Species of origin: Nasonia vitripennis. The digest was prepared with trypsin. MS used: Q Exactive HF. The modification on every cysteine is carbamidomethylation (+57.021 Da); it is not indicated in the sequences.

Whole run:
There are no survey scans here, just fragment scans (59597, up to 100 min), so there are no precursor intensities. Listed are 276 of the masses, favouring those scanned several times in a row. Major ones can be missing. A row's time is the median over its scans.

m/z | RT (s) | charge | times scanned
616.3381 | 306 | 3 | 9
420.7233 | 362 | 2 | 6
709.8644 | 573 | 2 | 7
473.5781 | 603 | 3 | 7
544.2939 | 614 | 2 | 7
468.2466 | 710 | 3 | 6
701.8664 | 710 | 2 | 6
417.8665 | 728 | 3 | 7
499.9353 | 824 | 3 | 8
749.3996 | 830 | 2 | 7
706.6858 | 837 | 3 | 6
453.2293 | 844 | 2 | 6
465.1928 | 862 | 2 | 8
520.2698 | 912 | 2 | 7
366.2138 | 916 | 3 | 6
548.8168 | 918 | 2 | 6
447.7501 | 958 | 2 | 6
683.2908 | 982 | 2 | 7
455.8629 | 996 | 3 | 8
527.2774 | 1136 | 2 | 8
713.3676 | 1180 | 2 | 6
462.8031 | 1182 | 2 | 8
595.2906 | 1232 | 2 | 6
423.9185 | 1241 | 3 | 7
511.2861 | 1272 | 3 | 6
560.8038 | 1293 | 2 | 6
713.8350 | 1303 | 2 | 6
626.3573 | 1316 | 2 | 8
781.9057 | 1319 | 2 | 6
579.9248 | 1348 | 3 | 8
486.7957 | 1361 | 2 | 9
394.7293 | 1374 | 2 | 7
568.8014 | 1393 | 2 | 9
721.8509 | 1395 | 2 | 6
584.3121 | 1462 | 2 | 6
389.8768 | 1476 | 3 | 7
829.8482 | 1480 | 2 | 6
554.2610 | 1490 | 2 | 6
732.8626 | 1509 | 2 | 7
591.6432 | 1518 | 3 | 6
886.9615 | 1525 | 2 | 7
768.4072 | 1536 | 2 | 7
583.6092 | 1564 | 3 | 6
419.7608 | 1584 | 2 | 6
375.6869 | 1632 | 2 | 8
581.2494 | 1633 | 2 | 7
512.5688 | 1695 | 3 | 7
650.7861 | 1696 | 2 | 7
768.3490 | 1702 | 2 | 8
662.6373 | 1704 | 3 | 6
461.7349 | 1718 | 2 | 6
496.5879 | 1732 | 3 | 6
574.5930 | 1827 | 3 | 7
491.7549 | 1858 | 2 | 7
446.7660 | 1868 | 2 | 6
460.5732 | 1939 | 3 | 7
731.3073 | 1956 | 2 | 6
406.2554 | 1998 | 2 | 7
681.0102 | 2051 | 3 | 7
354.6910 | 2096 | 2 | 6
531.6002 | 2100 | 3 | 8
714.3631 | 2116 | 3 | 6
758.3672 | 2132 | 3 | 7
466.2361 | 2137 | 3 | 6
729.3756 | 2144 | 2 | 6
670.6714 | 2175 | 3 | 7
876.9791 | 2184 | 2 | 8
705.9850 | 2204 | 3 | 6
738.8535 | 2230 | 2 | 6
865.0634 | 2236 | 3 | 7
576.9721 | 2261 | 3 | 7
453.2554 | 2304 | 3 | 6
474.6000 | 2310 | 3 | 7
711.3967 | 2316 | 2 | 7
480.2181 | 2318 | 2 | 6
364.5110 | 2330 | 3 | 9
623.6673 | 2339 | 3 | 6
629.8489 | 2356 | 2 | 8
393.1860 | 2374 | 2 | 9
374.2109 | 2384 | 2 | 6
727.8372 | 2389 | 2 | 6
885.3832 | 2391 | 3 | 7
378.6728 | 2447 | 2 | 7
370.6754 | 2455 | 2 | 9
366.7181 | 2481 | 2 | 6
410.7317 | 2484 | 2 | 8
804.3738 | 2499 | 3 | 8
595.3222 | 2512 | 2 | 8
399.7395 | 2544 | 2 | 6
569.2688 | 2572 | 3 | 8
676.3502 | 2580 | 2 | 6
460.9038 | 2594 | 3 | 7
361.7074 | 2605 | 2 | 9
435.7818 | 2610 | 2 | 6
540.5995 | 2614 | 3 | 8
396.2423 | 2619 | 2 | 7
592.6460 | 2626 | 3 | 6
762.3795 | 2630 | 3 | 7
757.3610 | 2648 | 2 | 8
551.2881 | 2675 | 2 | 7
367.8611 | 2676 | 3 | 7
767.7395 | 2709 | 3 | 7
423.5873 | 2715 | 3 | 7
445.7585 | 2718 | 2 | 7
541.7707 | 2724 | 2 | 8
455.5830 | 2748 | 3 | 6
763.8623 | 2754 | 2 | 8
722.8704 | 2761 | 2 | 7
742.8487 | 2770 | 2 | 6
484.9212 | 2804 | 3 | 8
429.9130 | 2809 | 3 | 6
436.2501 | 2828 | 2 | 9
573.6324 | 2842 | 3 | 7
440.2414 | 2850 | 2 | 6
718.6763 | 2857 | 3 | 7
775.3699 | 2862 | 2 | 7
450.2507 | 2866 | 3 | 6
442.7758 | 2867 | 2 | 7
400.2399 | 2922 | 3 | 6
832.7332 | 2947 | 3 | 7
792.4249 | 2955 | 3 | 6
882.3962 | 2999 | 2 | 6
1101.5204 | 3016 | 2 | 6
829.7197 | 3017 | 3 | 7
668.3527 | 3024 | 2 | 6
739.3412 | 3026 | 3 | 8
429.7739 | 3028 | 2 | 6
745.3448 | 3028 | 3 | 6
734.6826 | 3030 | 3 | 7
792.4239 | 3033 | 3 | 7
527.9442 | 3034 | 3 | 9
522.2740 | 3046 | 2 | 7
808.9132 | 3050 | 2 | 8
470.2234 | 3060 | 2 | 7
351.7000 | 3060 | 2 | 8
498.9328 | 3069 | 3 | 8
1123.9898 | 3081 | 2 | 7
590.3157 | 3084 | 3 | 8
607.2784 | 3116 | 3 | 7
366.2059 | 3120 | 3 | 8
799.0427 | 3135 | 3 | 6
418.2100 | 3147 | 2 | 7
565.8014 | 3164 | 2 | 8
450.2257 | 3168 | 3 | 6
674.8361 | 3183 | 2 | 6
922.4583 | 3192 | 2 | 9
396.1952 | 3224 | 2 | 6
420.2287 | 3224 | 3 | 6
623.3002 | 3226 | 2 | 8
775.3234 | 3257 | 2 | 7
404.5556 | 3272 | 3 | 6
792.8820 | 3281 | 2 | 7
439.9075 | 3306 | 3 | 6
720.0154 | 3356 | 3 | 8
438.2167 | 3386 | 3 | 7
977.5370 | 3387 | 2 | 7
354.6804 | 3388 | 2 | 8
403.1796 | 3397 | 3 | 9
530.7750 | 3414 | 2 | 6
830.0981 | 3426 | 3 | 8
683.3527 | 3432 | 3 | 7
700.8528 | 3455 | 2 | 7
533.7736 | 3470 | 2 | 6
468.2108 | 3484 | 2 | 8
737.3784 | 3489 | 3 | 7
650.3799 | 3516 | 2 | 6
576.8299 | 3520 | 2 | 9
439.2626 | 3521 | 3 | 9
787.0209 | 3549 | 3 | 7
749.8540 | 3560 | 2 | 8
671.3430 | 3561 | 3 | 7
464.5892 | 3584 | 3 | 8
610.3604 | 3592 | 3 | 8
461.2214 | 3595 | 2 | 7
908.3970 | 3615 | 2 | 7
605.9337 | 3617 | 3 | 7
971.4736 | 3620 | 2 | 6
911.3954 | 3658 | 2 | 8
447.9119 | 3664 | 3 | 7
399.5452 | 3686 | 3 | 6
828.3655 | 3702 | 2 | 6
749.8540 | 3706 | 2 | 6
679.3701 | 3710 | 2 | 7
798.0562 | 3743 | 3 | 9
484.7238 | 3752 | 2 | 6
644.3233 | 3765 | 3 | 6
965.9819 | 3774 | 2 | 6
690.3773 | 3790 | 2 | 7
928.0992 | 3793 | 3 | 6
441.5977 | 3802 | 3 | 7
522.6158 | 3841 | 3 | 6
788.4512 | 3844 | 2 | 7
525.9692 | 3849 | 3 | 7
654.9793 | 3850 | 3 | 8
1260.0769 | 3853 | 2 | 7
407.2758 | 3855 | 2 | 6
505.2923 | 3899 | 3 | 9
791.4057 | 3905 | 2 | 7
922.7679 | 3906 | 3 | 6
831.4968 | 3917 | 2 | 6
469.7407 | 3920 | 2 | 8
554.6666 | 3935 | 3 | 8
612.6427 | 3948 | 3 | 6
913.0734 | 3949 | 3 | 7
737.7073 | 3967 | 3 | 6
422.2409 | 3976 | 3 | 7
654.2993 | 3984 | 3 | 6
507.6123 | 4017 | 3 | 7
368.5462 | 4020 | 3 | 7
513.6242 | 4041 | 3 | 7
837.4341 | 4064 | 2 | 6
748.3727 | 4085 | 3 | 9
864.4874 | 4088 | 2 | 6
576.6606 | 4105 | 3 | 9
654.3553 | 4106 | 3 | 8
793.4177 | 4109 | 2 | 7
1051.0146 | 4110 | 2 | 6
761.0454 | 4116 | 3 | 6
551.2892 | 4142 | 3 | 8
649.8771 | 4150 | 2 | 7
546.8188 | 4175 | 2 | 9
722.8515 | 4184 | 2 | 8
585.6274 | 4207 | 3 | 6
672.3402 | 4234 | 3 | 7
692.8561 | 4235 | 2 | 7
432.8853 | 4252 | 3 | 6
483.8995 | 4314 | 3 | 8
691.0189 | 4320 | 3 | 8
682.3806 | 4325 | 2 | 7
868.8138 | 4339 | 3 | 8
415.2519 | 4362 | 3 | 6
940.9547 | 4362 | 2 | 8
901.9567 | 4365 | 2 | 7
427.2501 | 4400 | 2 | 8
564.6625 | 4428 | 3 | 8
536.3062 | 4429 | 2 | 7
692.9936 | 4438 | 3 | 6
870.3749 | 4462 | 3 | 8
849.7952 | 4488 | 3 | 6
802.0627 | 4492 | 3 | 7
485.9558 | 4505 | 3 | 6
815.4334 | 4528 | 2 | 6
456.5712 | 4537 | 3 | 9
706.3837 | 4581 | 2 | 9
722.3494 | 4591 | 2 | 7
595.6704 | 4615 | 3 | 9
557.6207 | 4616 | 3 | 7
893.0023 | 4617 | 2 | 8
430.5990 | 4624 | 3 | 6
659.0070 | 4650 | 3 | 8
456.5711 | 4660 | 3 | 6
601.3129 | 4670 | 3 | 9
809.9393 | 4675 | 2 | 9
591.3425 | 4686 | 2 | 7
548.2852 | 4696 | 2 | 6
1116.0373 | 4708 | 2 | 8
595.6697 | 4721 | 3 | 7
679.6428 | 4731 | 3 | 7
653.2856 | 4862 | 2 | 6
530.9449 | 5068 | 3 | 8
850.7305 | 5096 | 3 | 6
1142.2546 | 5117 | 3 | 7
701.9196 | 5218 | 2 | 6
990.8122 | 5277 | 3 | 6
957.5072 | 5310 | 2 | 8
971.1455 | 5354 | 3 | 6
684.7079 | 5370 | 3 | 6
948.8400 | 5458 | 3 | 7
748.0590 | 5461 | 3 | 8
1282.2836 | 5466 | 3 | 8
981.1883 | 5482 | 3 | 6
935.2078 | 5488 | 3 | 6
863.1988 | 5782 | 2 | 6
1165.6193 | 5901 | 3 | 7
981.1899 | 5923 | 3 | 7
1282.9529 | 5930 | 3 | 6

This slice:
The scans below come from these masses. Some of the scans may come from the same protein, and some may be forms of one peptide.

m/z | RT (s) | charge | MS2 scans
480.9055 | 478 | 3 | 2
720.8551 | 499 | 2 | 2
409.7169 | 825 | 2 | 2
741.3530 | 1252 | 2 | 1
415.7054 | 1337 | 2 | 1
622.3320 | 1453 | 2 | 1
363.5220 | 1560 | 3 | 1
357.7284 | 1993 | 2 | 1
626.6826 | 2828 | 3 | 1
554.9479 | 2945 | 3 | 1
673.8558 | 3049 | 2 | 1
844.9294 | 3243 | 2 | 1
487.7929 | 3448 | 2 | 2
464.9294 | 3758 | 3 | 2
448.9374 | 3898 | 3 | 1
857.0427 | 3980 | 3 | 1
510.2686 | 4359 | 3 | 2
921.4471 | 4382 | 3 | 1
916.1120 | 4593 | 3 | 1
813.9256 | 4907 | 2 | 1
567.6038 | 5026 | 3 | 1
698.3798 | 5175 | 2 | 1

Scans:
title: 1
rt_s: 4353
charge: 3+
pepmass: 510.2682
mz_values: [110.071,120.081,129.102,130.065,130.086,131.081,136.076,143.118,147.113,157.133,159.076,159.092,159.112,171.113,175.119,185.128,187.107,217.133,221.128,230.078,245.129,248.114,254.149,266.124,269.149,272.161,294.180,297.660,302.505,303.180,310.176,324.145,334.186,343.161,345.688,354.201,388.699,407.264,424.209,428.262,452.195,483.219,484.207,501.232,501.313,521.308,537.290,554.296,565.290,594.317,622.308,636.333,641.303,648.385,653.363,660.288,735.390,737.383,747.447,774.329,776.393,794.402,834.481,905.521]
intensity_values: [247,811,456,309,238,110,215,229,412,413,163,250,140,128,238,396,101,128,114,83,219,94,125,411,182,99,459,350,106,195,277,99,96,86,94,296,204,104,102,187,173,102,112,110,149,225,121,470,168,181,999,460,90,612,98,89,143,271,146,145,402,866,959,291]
Proposed sequence: GAHWLGLGTDNIFK (confidence 99%)
Labelled peaks: immonium H = 110.07 | immonium F = 120.08 | y1-H2O = 129.10 | y1-NH3 = 130.09 | internal GT-CO = 131.08 | internal LG-CO = 143.12 | y1 = 147.11 | internal GT = 159.08 | immonium W = 159.09 | internal LG = 171.11 | internal DN = 230.08 | b3-H2O = 248.11 | b3 = 266.12 | y2 = 294.18 | internal HW = 324.15 | internal DNI = 343.16 | y7-H2O^2 = 388.70 | y3 = 407.26 | y4 = 521.31 | a5 = 537.29 | b5 = 565.29 | a6 = 594.32 | b6 = 622.31 | y5 = 636.33 | b7 = 735.39 | y6 = 737.38 | y7-H2O = 776.39 | y7 = 794.40
Probable co-eluting peptide: LASVFNLVR (2+), giving y1 = 175.12 | b2 = 185.13 | b3 = 272.16 | y4 = 501.31 | y5 = 648.39 | y6 = 747.45 | y7 = 834.48 | y8 = 905.52

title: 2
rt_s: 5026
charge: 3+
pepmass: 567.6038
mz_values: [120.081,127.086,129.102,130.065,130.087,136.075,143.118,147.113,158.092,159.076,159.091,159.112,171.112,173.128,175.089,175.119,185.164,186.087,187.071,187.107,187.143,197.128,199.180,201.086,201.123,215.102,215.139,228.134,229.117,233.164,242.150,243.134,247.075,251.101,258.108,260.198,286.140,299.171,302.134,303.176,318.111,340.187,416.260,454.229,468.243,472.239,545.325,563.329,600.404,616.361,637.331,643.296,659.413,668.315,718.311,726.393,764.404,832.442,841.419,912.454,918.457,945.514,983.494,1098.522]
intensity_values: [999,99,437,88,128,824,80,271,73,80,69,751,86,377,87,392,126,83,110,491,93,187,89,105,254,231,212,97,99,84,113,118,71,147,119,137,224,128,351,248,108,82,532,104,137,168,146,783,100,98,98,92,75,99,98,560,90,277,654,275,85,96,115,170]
Proposed sequence: SVDVAMDAADYFLQR (confidence 99%)
Labelled peaks: immonium F = 120.08 | immonium Y = 136.08 | internal VA-CO = 143.12 | y1-NH3 = 158.09 | internal DA-CO = 159.08 | a2 = 159.11 | internal VA = 171.11 | y1 = 175.12 | internal DA = 187.07 | b2 = 187.11 | internal VD = 215.10 | internal LQ = 242.15 | internal MD = 247.08 | internal DAA = 258.11 | internal DVA = 286.14 | b3 = 302.13 | y2 = 303.18 | internal AMD = 318.11 | y3 = 416.26 | b5-H2O = 454.23 | b5 = 472.24 | y4 = 563.33 | b7 = 718.31 | y5 = 726.39 | y6 = 841.42 | y7 = 912.45 | y8 = 983.49 | y9 = 1098.52

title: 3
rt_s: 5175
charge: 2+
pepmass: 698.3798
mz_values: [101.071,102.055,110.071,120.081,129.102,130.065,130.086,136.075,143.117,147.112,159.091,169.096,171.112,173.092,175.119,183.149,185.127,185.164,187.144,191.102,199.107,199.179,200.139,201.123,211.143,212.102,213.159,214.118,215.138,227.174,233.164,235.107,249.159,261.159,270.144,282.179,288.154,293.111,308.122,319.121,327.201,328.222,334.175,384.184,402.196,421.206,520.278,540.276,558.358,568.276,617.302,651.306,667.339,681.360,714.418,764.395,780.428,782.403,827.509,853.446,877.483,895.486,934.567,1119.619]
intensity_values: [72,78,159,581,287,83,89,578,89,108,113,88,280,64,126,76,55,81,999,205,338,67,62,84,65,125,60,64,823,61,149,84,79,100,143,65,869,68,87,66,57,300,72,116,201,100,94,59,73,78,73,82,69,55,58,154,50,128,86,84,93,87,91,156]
Proposed sequence: TILFSGYIVNPTA (confidence 99%)
Labelled peaks: immonium F = 120.08 | immonium Y = 136.08 | internal PT-CO = 171.11 | y2-H2O = 173.09 | internal IV-CO = 185.16 | a2 = 187.14 | y2 = 191.10 | internal PT = 199.11 | internal IL-CO = 199.18 | internal NP = 212.10 | internal IV = 213.16 | internal VN = 214.12 | b2 = 215.14 | internal IL = 227.17 | internal LF-CO = 233.16 | internal FS = 235.11 | internal LF = 261.16 | y3-H2O = 270.14 | y3 = 288.15 | internal SGY = 308.12 | internal IVN = 327.20 | b3 = 328.22 | internal GYI = 334.18 | y4-H2O = 384.18 | y4 = 402.20 | internal SGYI = 421.21 | b7-H2O = 764.40 | b7 = 782.40 | b8-H2O = 877.48 | b8 = 895.49

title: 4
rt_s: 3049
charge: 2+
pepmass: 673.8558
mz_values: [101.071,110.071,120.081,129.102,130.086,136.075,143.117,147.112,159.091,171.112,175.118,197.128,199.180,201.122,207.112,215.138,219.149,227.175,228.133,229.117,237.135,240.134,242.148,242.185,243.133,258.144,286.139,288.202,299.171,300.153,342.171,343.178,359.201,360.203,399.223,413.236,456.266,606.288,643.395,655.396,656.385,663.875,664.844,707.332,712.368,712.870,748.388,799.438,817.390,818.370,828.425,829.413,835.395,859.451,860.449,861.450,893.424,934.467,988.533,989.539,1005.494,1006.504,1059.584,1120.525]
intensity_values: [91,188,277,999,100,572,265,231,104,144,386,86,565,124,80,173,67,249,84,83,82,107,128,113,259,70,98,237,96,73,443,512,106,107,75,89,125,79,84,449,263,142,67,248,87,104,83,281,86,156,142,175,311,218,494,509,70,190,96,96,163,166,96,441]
Proposed sequence: LLDAVQTCGLEK (confidence 99%)
Labelled peaks: immonium Q = 101.07 | y1-H2O = 129.10 | y1-NH3 = 130.09 | y1 = 147.11 | a2 = 199.18 | b2 = 227.18 | y2-H2O = 258.14 | internal DAV = 286.14 | internal AVQ = 299.17 | internal LDA = 300.15 | internal LDAV = 399.22 | b4 = 413.24 | y5 = 606.29 | precursor-H2O^2 = 664.84 | y6 = 707.33 | y7-H2O = 817.39 | y7-NH3 = 818.37 | y7 = 835.40 | y8 = 934.47 | y9 = 1005.49 | y9 M+1 = 1006.50 | y10 = 1120.53

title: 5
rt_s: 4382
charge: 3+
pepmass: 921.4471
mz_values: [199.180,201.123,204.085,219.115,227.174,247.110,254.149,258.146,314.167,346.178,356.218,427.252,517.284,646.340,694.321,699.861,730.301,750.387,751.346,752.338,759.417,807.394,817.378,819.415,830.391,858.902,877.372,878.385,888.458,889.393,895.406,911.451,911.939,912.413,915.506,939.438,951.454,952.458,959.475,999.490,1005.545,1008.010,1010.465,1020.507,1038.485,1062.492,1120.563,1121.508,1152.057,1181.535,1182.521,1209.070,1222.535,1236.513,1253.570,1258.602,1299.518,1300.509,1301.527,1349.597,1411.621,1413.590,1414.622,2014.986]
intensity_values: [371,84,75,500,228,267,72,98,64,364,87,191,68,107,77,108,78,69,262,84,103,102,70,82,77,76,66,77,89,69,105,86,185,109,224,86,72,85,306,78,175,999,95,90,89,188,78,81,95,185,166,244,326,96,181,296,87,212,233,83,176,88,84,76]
Proposed sequence: M(ox)VVNCQPPPTKENMDFVIEQIEK (confidence 90%)
Labelled peaks: a2 = 219.12 | b2 = 247.11 | y2-H2O = 258.15 | b3 = 346.18 | y5 = 646.34 | b6-H2O = 730.30 | y6 = 759.42 | y16^2 = 959.48 | y17-NH3^2 = 999.49 | y8 = 1005.55 | y17^2 = 1008.01 | y9 = 1120.56 | y19^2 = 1152.06 | y20^2 = 1209.07 | y21^2 = 1258.60 | y17 = 2014.99

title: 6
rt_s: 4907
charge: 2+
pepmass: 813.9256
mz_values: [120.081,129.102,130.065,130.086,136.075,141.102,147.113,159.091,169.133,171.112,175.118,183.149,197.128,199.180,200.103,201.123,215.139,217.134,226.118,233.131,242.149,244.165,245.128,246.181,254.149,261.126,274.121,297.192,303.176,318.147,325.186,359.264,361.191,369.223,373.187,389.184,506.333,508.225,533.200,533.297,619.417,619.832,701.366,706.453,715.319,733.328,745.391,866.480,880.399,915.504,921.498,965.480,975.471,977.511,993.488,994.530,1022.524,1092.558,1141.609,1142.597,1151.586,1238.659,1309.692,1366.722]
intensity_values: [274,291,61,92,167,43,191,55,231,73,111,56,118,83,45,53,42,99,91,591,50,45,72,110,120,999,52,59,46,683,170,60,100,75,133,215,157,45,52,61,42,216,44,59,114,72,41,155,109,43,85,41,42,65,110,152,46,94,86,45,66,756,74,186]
Proposed sequence: M(ox)LGAPFQCSIFLVK (confidence 99%)
Labelled peaks: immonium F = 120.08 | y1-H2O = 129.10 | y1-NH3 = 130.09 | y1 = 147.11 | internal LG = 171.11 | b2-CH4SO = 197.13 | internal SI = 201.12 | internal PF-CO = 217.13 | internal GAP = 226.12 | a2 = 233.13 | internal LGA = 242.15 | internal PF = 245.13 | y2 = 246.18 | b3-CH4SO = 254.15 | b2 = 261.13 | b3 = 318.15 | b4-CH4SO = 325.19 | y3 = 359.26 | a4 = 361.19 | internal PFQ = 373.19 | b4 = 389.18 | y4 = 506.33 | internal CSIF = 508.23 | y5 = 619.42 | y10^2 = 619.83 | y6 = 706.45 | internal PFQCSI = 733.33 | y7 = 866.48 | y8-NH3 = 977.51 | y8 = 994.53 | y9 = 1141.61 | y10 = 1238.66 | y11 = 1309.69 | y12 = 1366.72

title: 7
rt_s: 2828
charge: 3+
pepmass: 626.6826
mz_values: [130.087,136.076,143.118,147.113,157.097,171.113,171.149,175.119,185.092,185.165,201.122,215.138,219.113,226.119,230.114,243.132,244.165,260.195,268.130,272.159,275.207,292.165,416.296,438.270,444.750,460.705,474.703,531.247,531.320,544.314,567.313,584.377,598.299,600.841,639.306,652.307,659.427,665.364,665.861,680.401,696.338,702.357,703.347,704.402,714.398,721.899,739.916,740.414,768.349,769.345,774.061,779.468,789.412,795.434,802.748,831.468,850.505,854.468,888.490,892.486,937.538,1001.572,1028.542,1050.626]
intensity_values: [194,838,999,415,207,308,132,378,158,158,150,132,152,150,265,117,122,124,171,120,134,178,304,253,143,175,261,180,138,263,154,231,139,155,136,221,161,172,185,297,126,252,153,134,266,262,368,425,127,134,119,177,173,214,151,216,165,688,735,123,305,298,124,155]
Proposed sequence: GITQANDKLSAVLEYKK (confidence 99%)
Labelled peaks: y1-NH3 = 130.09 | immonium Y = 136.08 | a2 = 143.12 | y1 = 147.11 | b2 = 171.11 | internal LS = 201.12 | internal IT = 215.14 | internal TQ = 230.11 | internal LE = 243.13 | a3 = 244.17 | b3 = 272.16 | y2 = 275.21 | internal YK = 292.17 | y3 = 438.27 | y4 = 567.31 | y5 = 680.40 | y12^2 = 704.40 | y13^2 = 739.92 | y13^2 M+1 = 740.41 | y6 = 779.47 | y14-NH3^2 = 795.43 | y7 = 850.51 | y15^2 = 854.47 | y8 = 937.54 | b10 = 1028.54 | y9 = 1050.63

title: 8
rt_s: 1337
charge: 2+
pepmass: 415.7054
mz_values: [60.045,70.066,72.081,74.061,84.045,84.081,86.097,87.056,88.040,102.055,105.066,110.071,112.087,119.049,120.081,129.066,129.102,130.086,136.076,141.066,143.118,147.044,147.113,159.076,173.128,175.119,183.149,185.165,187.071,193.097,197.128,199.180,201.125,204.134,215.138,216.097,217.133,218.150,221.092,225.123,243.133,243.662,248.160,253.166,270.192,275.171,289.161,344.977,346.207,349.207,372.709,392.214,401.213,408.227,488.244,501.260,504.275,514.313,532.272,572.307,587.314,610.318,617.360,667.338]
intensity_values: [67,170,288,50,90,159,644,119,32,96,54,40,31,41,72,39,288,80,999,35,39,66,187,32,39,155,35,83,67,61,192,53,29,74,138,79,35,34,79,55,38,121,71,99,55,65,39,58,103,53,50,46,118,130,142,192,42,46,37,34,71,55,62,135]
Proposed sequence: YGNFTTK (confidence 99%)
Labelled peaks: immonium T = 74.06 | immonium K-NH3 = 84.08 | immonium N = 87.06 | immonium F = 120.08 | y1-H2O = 129.10 | y1-NH3 = 130.09 | immonium Y = 136.08 | y1 = 147.11 | a2 = 193.10 | b2 = 221.09 | y2 = 248.16 | y3 = 349.21 | y5 = 610.32 | y6 = 667.34
Probable co-eluting peptide: LRPFSNGEAGAK (3+), giving y2 = 218.15 | b2 = 270.19 | y3 = 275.17 | y4 = 346.21 | b4 = 514.31 | y6 = 532.27

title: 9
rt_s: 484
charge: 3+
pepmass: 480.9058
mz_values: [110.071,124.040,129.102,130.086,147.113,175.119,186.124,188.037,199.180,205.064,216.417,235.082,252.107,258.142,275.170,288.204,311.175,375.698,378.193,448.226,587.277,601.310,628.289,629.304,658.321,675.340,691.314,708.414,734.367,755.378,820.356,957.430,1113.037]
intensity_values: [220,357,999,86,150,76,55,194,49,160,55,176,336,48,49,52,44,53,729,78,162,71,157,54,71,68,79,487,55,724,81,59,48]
Proposed sequence: GKNALHEANCAGAK (confidence 90%)
Labelled peaks: immonium H = 110.07 | y1-H2O = 129.10 | y1-NH3 = 130.09 | y1 = 147.11 | b2 = 186.12 | y3-NH3 = 258.14 | y3 = 275.17 | b6^2 = 311.18 | b7^2 = 375.70 | y12^2 = 628.29 | y7 = 691.31 | y8 = 820.36 | y9 = 957.43

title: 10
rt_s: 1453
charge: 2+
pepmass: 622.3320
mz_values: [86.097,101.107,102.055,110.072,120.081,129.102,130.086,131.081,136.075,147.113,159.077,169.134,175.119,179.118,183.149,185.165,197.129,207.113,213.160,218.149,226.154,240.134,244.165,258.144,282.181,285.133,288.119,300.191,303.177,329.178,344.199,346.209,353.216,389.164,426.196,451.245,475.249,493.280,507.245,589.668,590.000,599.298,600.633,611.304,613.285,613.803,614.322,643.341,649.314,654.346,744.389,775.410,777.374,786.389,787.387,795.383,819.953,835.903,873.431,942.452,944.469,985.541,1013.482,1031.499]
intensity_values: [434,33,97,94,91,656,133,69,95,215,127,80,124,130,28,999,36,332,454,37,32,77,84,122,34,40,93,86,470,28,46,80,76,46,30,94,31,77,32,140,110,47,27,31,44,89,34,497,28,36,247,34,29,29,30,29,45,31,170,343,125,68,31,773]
Proposed sequence: LVSAETPAEQAK (confidence 99%)
Labelled peaks: immonium L/I = 86.10 | immonium K = 101.11 | immonium E = 102.06 | y1-H2O = 129.10 | y1-NH3 = 130.09 | internal SA-CO = 131.08 | y1 = 147.11 | internal SA = 159.08 | a2 = 185.17 | b2 = 213.16 | y2 = 218.15 | internal VSA-H2O = 240.13 | internal VSA = 258.14 | b3-H2O = 282.18 | internal SAE = 288.12 | b3 = 300.19 | y3-NH3 = 329.18 | y3 = 346.21 | b4-H2O = 353.22 | internal SAET = 389.16 | internal PAEQ = 426.20 | y4 = 475.25 | y10-H2O^2 = 507.25 | y6 = 643.34 | y7 = 744.39 | y8 = 873.43 | y9 = 944.47 | y10-H2O = 1013.48 | y10 = 1031.50

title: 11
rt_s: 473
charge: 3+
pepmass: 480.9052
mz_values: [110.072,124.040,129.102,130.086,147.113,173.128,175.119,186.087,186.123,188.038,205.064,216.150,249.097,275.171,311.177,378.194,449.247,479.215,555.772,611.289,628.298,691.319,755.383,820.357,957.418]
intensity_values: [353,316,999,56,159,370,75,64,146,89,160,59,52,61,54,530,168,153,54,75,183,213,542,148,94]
The same precursor as scan 9 and at about the same time. The peaks in common include scan 9's b2, b6^2, y1, y3, y7, y8, y9 and y12^2.
Proposed sequence: GKNALHEANCAGAK (confidence 90%)
Labelled peaks: immonium H = 110.07 | y1-H2O = 129.10 | y1-NH3 = 130.09 | y1 = 147.11 | b2 = 186.12 | y3 = 275.17 | b6^2 = 311.18 | y9^2 = 479.22 | y12^2 = 628.30 | y7 = 691.32 | y8 = 820.36 | y9 = 957.42

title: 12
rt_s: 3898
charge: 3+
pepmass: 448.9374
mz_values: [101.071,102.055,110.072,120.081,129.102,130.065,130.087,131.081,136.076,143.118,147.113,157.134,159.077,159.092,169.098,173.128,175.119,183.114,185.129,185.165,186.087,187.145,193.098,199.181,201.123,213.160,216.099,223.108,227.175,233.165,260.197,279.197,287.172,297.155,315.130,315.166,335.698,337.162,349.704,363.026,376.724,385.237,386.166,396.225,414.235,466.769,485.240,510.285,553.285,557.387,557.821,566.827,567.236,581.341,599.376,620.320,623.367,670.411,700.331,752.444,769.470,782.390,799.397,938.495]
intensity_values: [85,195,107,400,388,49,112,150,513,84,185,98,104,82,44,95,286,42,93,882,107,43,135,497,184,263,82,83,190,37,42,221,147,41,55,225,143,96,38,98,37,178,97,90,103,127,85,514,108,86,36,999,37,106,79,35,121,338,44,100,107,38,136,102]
Proposed sequence: VIISYPDLLRR (confidence 99%)
Labelled peaks: immonium Y = 136.08 | internal IS-CO = 173.13 | y1 = 175.12 | internal IS-H2O = 183.11 | a2 = 185.17 | internal II-CO = 199.18 | internal IS = 201.12 | b2 = 213.16 | internal II = 227.18 | y4^2 = 279.20 | y6-NH3^2 = 376.72 | y6^2 = 385.24 | y7^2 = 466.77 | y8^2 = 510.29 | y4 = 557.39 | y9-H2O^2 = 557.82 | y9^2 = 566.83 | y10^2 = 623.37 | y6-NH3 = 752.44 | y6 = 769.47

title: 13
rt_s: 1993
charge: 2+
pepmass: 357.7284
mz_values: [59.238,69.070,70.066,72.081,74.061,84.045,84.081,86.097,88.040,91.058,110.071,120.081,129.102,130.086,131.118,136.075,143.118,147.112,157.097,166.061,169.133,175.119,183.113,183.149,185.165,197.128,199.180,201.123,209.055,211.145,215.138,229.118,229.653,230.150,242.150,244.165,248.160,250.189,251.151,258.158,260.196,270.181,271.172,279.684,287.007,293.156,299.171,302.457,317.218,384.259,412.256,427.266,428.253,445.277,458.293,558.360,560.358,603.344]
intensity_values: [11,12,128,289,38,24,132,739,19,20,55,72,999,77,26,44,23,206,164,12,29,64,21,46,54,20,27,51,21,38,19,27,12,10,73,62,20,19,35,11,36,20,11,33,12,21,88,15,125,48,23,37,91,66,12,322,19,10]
Proposed sequence: GVLQGIK (confidence 98%)
Labelled peaks: immonium V = 72.08 | immonium Q-NH3 = 84.05 | immonium K-NH3 = 84.08 | immonium L/I = 86.10 | a2 = 129.10 | y1-NH3 = 130.09 | y1 = 147.11 | b2 = 157.10 | internal LQ = 242.15 | y2 = 260.20 | b3 = 270.18 | y5-NH3^2 = 271.17 | y5^2 = 279.68 | internal LQG = 299.17 | y3 = 317.22 | internal LQGI = 412.26 | y4-H2O = 427.27 | y4-NH3 = 428.25 | y4 = 445.28 | y5 = 558.36

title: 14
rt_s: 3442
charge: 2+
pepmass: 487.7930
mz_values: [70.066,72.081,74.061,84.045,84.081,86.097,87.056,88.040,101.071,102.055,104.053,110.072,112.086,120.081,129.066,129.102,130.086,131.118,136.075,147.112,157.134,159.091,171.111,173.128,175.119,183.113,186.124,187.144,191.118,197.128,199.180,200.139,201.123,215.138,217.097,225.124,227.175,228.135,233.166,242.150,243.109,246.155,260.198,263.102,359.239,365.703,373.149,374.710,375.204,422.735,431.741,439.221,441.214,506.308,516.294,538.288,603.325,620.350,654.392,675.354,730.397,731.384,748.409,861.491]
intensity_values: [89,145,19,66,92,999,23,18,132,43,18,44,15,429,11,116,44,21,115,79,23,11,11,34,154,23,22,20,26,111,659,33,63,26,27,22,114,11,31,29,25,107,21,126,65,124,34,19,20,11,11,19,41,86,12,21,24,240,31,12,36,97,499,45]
Proposed sequence: LIQNFLAR (confidence 99%)
Labelled peaks: immonium Q-NH3 = 84.05 | immonium L/I = 86.10 | immonium N = 87.06 | immonium Q = 101.07 | immonium R-NH3 = 112.09 | immonium F = 120.08 | y1 = 175.12 | a2 = 199.18 | b2 = 227.18 | internal IQ = 242.15 | internal QN = 243.11 | y2 = 246.16 | y3 = 359.24 | y6^2 = 374.71 | internal NFL = 375.20 | y7-NH3^2 = 422.74 | y4 = 506.31 | y5-NH3 = 603.33 | y5 = 620.35 | y6-NH3 = 731.38 | y6 = 748.41 | y7 = 861.49

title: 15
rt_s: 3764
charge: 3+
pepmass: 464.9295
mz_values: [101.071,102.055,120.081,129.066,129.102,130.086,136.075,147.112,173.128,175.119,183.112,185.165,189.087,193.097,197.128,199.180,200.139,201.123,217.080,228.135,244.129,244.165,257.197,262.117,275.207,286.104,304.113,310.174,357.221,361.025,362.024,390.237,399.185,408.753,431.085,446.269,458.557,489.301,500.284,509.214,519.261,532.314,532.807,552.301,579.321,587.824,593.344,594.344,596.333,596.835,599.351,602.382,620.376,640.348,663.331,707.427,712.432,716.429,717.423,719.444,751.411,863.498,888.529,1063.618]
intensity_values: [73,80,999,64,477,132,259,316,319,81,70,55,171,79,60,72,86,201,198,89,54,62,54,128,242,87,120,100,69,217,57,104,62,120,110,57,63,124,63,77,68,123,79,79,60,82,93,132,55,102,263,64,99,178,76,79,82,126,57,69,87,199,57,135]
Proposed sequence: ISESLFNLVDKK (confidence 99%)
Labelled peaks: immonium E = 102.06 | immonium F = 120.08 | y1-H2O = 129.10 | y1-NH3 = 130.09 | y1 = 147.11 | a2 = 173.13 | b2-H2O = 183.11 | internal SE-CO = 189.09 | internal NL-CO = 200.14 | b2 = 201.12 | internal SE = 217.08 | internal NL = 228.14 | internal DK = 244.13 | y2-H2O = 257.20 | internal FN = 262.12 | y2 = 275.21 | internal SES-H2O = 286.10 | internal SES = 304.11 | y3 = 390.24 | b4-H2O = 399.19 | y4 = 489.30 | y9^2 = 532.31 | y10-H2O^2 = 587.82 | y10^2 = 596.84 | y5 = 602.38 | y11^2 = 640.35 | y6 = 716.43 | y7 = 863.50 | y9 = 1063.62

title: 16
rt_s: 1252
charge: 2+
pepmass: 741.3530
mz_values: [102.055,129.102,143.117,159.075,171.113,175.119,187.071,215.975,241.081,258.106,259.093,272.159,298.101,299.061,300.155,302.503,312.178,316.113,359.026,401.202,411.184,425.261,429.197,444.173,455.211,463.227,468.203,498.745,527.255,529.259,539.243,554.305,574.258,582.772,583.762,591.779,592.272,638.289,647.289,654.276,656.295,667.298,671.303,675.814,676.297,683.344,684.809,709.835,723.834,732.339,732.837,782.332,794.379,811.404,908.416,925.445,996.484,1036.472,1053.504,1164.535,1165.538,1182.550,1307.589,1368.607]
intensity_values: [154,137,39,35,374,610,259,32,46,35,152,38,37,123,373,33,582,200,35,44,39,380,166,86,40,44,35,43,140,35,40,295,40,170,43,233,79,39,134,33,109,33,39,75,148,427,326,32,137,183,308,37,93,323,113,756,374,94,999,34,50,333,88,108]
Proposed sequence: LGEEGANQEEIHR (confidence 99%)
Labelled peaks: immonium E = 102.06 | a2 = 143.12 | internal GE-CO = 159.08 | b2 = 171.11 | y1 = 175.12 | internal GE = 187.07 | internal EE-H2O = 241.08 | internal QE = 258.11 | internal EE = 259.09 | a3 = 272.16 | internal GEE-H2O = 298.10 | b3 = 300.16 | y2 = 312.18 | internal GEE = 316.11 | a4 = 401.20 | b4-H2O = 411.18 | y3 = 425.26 | b4 = 429.20 | y7^2 = 463.23 | b5-H2O = 468.20 | y8^2 = 498.75 | y9^2 = 527.26 | b6-H2O = 539.24 | y4 = 554.31 | y10-H2O^2 = 582.77 | y10^2 = 591.78 | y11-H2O^2 = 647.29 | b7-NH3 = 654.28 | y11^2 = 656.30 | b7 = 671.30 | y12-NH3^2 = 676.30 | y5 = 683.34 | y12^2 = 684.81 | precursor-H2O^2 = 732.34 | precursor-NH3^2 = 732.84 | b8-NH3 = 782.33 | y6-NH3 = 794.38 | y6 = 811.40 | y7-NH3 = 908.42 | y7 = 925.45 | y8 = 996.48 | y9-NH3 = 1036.47 | y9 = 1053.50 | y10-H2O = 1164.54 | y10 = 1182.55 | b12 = 1307.59 | y12 = 1368.61

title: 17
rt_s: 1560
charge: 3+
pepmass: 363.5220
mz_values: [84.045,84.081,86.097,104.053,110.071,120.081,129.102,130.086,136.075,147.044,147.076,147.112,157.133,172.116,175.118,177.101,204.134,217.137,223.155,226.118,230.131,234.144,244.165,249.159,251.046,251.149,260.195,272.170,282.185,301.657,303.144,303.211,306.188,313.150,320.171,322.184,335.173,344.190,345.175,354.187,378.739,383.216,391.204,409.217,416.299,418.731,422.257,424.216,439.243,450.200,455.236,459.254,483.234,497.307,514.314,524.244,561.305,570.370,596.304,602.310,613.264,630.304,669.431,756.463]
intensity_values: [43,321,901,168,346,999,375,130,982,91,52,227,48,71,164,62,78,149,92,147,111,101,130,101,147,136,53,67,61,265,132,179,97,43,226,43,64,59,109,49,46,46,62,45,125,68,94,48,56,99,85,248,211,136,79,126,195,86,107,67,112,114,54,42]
Proposed sequence: YRYFPQSK (confidence 99%)
Labelled peaks: immonium Q-NH3 = 84.05 | immonium K-NH3 = 84.08 | immonium F = 120.08 | y1-H2O = 129.10 | y1-NH3 = 130.09 | immonium Y = 136.08 | y1 = 147.11 | y4^2 = 230.13 | y2 = 234.14 | b2-NH3 = 303.14 | internal PQS = 313.15 | b2 = 320.17 | y3-H2O = 344.19 | y3-NH3 = 345.18 | a3 = 455.24 | y4 = 459.25 | b3 = 483.23 | a4 = 602.31 | b4 = 630.30

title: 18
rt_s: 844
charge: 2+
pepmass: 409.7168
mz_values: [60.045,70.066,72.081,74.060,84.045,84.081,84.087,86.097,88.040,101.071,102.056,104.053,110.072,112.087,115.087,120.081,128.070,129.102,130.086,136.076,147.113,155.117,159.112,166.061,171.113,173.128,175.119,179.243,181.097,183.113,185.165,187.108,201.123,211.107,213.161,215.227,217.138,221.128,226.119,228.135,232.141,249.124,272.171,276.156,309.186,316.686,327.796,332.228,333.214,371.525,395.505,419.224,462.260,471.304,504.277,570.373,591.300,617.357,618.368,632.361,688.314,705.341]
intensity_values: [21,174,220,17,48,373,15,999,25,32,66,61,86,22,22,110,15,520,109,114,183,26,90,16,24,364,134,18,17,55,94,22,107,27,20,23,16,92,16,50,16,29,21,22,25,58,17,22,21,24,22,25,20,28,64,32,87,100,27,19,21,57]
Proposed sequence: LNEESVK (confidence 98%)
Labelled peaks: immonium S = 60.05 | immonium V = 72.08 | immonium E-H2O = 84.05 | immonium K-NH3 = 84.08 | immonium L/I = 86.10 | immonium E = 102.06 | y1-H2O = 129.10 | y1-NH3 = 130.09 | y1 = 147.11 | b2-NH3 = 211.11 | b2 = 228.14 | y3 = 333.21 | y4 = 462.26 | y5 = 591.30 | y6-NH3 = 688.31 | y6 = 705.34

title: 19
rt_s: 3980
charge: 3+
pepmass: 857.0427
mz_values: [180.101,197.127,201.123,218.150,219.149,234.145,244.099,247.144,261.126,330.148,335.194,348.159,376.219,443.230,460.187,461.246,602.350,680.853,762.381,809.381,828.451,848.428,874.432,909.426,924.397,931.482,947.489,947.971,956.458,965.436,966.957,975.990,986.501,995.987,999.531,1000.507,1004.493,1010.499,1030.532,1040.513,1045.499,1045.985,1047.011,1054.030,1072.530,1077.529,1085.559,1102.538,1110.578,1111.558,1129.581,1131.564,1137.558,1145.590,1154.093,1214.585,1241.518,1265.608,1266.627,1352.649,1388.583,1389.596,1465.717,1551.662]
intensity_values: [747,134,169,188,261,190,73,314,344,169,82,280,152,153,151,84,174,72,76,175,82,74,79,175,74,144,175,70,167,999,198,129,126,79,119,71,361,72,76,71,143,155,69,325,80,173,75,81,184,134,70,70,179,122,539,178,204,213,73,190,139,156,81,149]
Proposed sequence: TGM(ox)TACPPLAYFTSEDGHYSMSK picked at isotope +2 (confidence 85%)
Labelled peaks: y2 = 234.15 | y3-NH3 = 348.16 | b5-H2O = 460.19 | y8 = 924.40 | y17^2 = 965.44 | y11 = 1241.52 | y12 = 1388.58 | y12 M+1 = 1389.60 | y13 = 1551.66

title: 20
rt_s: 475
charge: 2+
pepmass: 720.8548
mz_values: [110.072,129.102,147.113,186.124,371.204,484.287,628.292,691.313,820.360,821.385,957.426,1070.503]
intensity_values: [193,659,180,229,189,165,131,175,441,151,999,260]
The same neutral mass as scan 9, at another charge and at about the same time. The peaks in common include that scan's b2, y1, y7, y8, y9 and y12^2.
Proposed sequence: GKNALHEANCAGAK (confidence 90%)
Labelled peaks: immonium H = 110.07 | y1-H2O = 129.10 | y1 = 147.11 | b2 = 186.12 | b4 = 371.20 | b5 = 484.29 | y12^2 = 628.29 | y7 = 691.31 | y8 = 820.36 | y9 = 957.43 | y10 = 1070.50

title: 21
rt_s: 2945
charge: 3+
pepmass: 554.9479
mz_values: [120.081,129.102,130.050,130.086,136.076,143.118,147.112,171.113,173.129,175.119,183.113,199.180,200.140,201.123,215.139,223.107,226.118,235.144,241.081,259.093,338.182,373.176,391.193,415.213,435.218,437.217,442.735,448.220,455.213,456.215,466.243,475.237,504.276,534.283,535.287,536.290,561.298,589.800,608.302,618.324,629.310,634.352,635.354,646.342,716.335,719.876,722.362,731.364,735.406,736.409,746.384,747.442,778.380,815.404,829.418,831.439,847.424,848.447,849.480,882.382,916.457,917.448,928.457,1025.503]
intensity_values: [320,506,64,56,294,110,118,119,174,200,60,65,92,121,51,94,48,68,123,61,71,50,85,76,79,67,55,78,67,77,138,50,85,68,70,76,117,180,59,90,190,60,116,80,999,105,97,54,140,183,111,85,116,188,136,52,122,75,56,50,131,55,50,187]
Proposed sequence: KFGDIGQTVSYQYR picked at isotope +1 (confidence 99%)
Labelled peaks: immonium F = 120.08 | immonium Y = 136.08 | internal IG-CO = 143.12 | internal IG = 171.11 | internal TV-CO = 173.13 | y1 = 175.12 | internal TV-H2O = 183.11 | internal TV = 201.12 | y2 = 338.18 | b8-H2O^2 = 415.21 | b4 = 448.22 | y3 = 466.24 | b5 = 561.30 | b11-H2O^2 = 589.80 | b6 = 618.32 | y4 = 629.31 | y5 = 716.34 | b7 = 746.38 | y6 = 815.40 | b8-H2O = 829.42 | b8 = 847.42 | y7 = 916.46

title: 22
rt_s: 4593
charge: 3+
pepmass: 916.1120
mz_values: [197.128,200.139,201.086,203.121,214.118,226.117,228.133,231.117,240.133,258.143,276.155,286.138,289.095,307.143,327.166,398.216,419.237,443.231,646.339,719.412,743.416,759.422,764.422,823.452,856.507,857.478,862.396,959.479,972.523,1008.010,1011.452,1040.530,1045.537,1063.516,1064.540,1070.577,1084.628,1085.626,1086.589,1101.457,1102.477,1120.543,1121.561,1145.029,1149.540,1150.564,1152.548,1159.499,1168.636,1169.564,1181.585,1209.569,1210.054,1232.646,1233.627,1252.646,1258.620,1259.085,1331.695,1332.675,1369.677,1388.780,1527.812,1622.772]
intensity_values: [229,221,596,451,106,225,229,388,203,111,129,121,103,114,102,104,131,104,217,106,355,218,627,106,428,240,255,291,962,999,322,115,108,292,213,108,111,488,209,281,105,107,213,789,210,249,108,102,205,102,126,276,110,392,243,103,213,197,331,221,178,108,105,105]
Relative to scan 5, this peptide measures about 16.01 Da lighter. Shared peaks include scan 5's y5, y6, y16^2, y17^2 and y21^2.
Proposed sequence: MVVNCQPPPTKENMDFVIEQIEK (confidence 90%)
Labelled peaks: a2 = 203.12 | b2 = 231.12 | y2-H2O = 258.14 | y2 = 276.16 | y5 = 646.34 | y6 = 759.42 | y16^2 = 959.48 | y17^2 = 1008.01 | y18-NH3^2 = 1063.52 | y10-H2O = 1233.63 | y21^2 = 1258.62

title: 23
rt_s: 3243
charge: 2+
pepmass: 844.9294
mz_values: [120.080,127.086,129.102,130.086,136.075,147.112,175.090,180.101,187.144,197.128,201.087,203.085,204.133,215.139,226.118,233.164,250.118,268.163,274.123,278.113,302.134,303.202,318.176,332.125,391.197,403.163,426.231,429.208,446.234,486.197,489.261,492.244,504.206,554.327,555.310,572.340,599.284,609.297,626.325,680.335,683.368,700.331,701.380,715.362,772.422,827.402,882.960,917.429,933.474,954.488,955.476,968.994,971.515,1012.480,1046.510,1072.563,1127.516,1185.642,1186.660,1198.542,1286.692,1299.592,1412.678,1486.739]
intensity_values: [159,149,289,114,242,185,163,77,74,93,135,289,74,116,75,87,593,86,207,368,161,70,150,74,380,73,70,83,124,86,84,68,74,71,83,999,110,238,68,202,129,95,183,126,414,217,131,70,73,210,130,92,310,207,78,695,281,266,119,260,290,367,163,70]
Proposed sequence: AMAETLTQAAEPTNLK (confidence 99%)
Labelled peaks: y1-H2O = 129.10 | y1-NH3 = 130.09 | y1 = 147.11 | a2 = 175.09 | internal TL-CO = 187.14 | internal TL-H2O = 197.13 | internal AE = 201.09 | b2 = 203.09 | internal TL = 215.14 | b3 = 274.12 | internal AET = 302.13 | internal MAE = 332.13 | b4 = 403.16 | internal PTNL = 426.23 | b5-H2O = 486.20 | b5 = 504.21 | y5-H2O = 554.33 | y5-NH3 = 555.31 | y5 = 572.34 | b6-H2O = 599.28 | y6-H2O = 683.37 | b7-H2O = 700.33 | y6 = 701.38 | y7 = 772.42 | b9 = 917.43 | y9-NH3 = 954.49 | y9 = 971.52 | y10 = 1072.56 | y11 = 1185.64 | y12 = 1286.69
Probable co-eluting peptide: NYLTADGQFAYQNGK (2+), giving y2 = 204.13 | b2 = 278.11 | y3 = 318.18 | b3 = 391.20 | y4 = 446.23 | b4 = 492.24 | y5 = 609.30 | y6 = 680.34 | y7 = 827.40 | y9 = 1012.48 | y10 = 1127.52 | y11 = 1198.54 | y12 = 1299.59 | y13 = 1412.68

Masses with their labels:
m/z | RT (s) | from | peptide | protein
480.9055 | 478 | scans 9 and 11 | GKNALHEANCAGAK | Glutamate decarboxylase (A0A7M7G2G6)
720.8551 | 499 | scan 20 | GKNALHEANCAGAK | Glutamate decarboxylase (A0A7M7G2G6)
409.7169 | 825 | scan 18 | LNEESVK | Uridine 5'-monophosphate synthase (A0A7M7GGZ4)
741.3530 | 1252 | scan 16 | LGEEGANQEEIHR | Glutamate decarboxylase (A0A7M7G2G6)
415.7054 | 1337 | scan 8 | YGNFTTK | Uridine 5'-monophosphate synthase (A0A7M7GGZ4)
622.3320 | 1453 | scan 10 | LVSAETPAEQAK | Ubiquitin carboxyl-terminal hydrolase MINDY (A0A7M7G6Z6)
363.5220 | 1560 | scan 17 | YRYFPQSK | Glutamate decarboxylase (A0A7M7G2G6)
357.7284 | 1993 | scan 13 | GVLQGIK | Uridine 5'-monophosphate synthase (A0A7M7GGZ4)
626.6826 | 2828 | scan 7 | GITQANDKLSAVLEYKK | Uridine 5'-monophosphate synthase (A0A7M7GGZ4)
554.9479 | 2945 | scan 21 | KFGDIGQTVSYQYR picked at isotope +1 | Uridine 5'-monophosphate synthase (A0A7M7GGZ4)
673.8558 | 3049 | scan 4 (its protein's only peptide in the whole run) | LLDAVQTCGLEK | GDP-mannose 4,6 dehydratase (A0A7M7G5U9) (rests on one peptide)
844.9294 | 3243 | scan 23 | AMAETLTQAAEPTNLK | Ubiquitin carboxyl-terminal hydrolase MINDY (A0A7M7G6Z6)
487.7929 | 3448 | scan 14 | LIQNFLAR | Uridine 5'-monophosphate synthase (A0A7M7GGZ4)
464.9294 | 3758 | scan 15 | ISESLFNLVDKK | Uridine 5'-monophosphate synthase (A0A7M7GGZ4)
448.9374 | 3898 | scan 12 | VIISYPDLLRR | Uridine 5'-monophosphate synthase (A0A7M7GGZ4)
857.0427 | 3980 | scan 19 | TGM(ox)TACPPLAYFTSEDGHYSMSK picked at isotope +2 | Glutamate decarboxylase (A0A7M7G2G6)
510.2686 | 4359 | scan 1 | GAHWLGLGTDNIFK | Glutamate decarboxylase (A0A7M7G2G6)
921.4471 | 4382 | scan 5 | M(ox)VVNCQPPPTKENMDFVIEQIEK | Glutamate decarboxylase (A0A7M7G2G6)
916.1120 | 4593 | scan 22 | MVVNCQPPPTKENMDFVIEQIEK | Glutamate decarboxylase (A0A7M7G2G6)
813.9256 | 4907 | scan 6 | M(ox)LGAPFQCSIFLVK | Glutamate decarboxylase (A0A7M7G2G6)
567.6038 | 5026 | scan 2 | SVDVAMDAADYFLQR | Glutamate decarboxylase (A0A7M7G2G6)
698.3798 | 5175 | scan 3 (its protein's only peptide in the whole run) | TILFSGYIVNPTA | Serpin domain-containing protein (A0A7M7H0N4) (rests on one peptide)

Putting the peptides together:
- Scans 1, 2, 5, 6, 9, 11, 16, 17, 19, 20 and 22: 8 peptides of Glutamate decarboxylase (A0A7M7G2G6). These scans cover residues 93-105, 201-208, 210-246, 342-369, 415-429 and 505-527 of its 534 residues.
- Scans 7, 8, 12, 13, 14, 15, 18 and 21: 8 peptides of Uridine 5'-monophosphate synthase (100123466, A0A7M7GGZ4). These scans cover residues 20-26, 39-61, 184-190, 212-219, 302-315, 337-343 and 440-456 of its 469 residues.
- Scans 10 and 23: 2 peptides of Ubiquitin carboxyl-terminal hydrolase MINDY (100121364, A0A7M7G6Z6). These scans cover residues 88-103 and 300-311 of its 446 residues.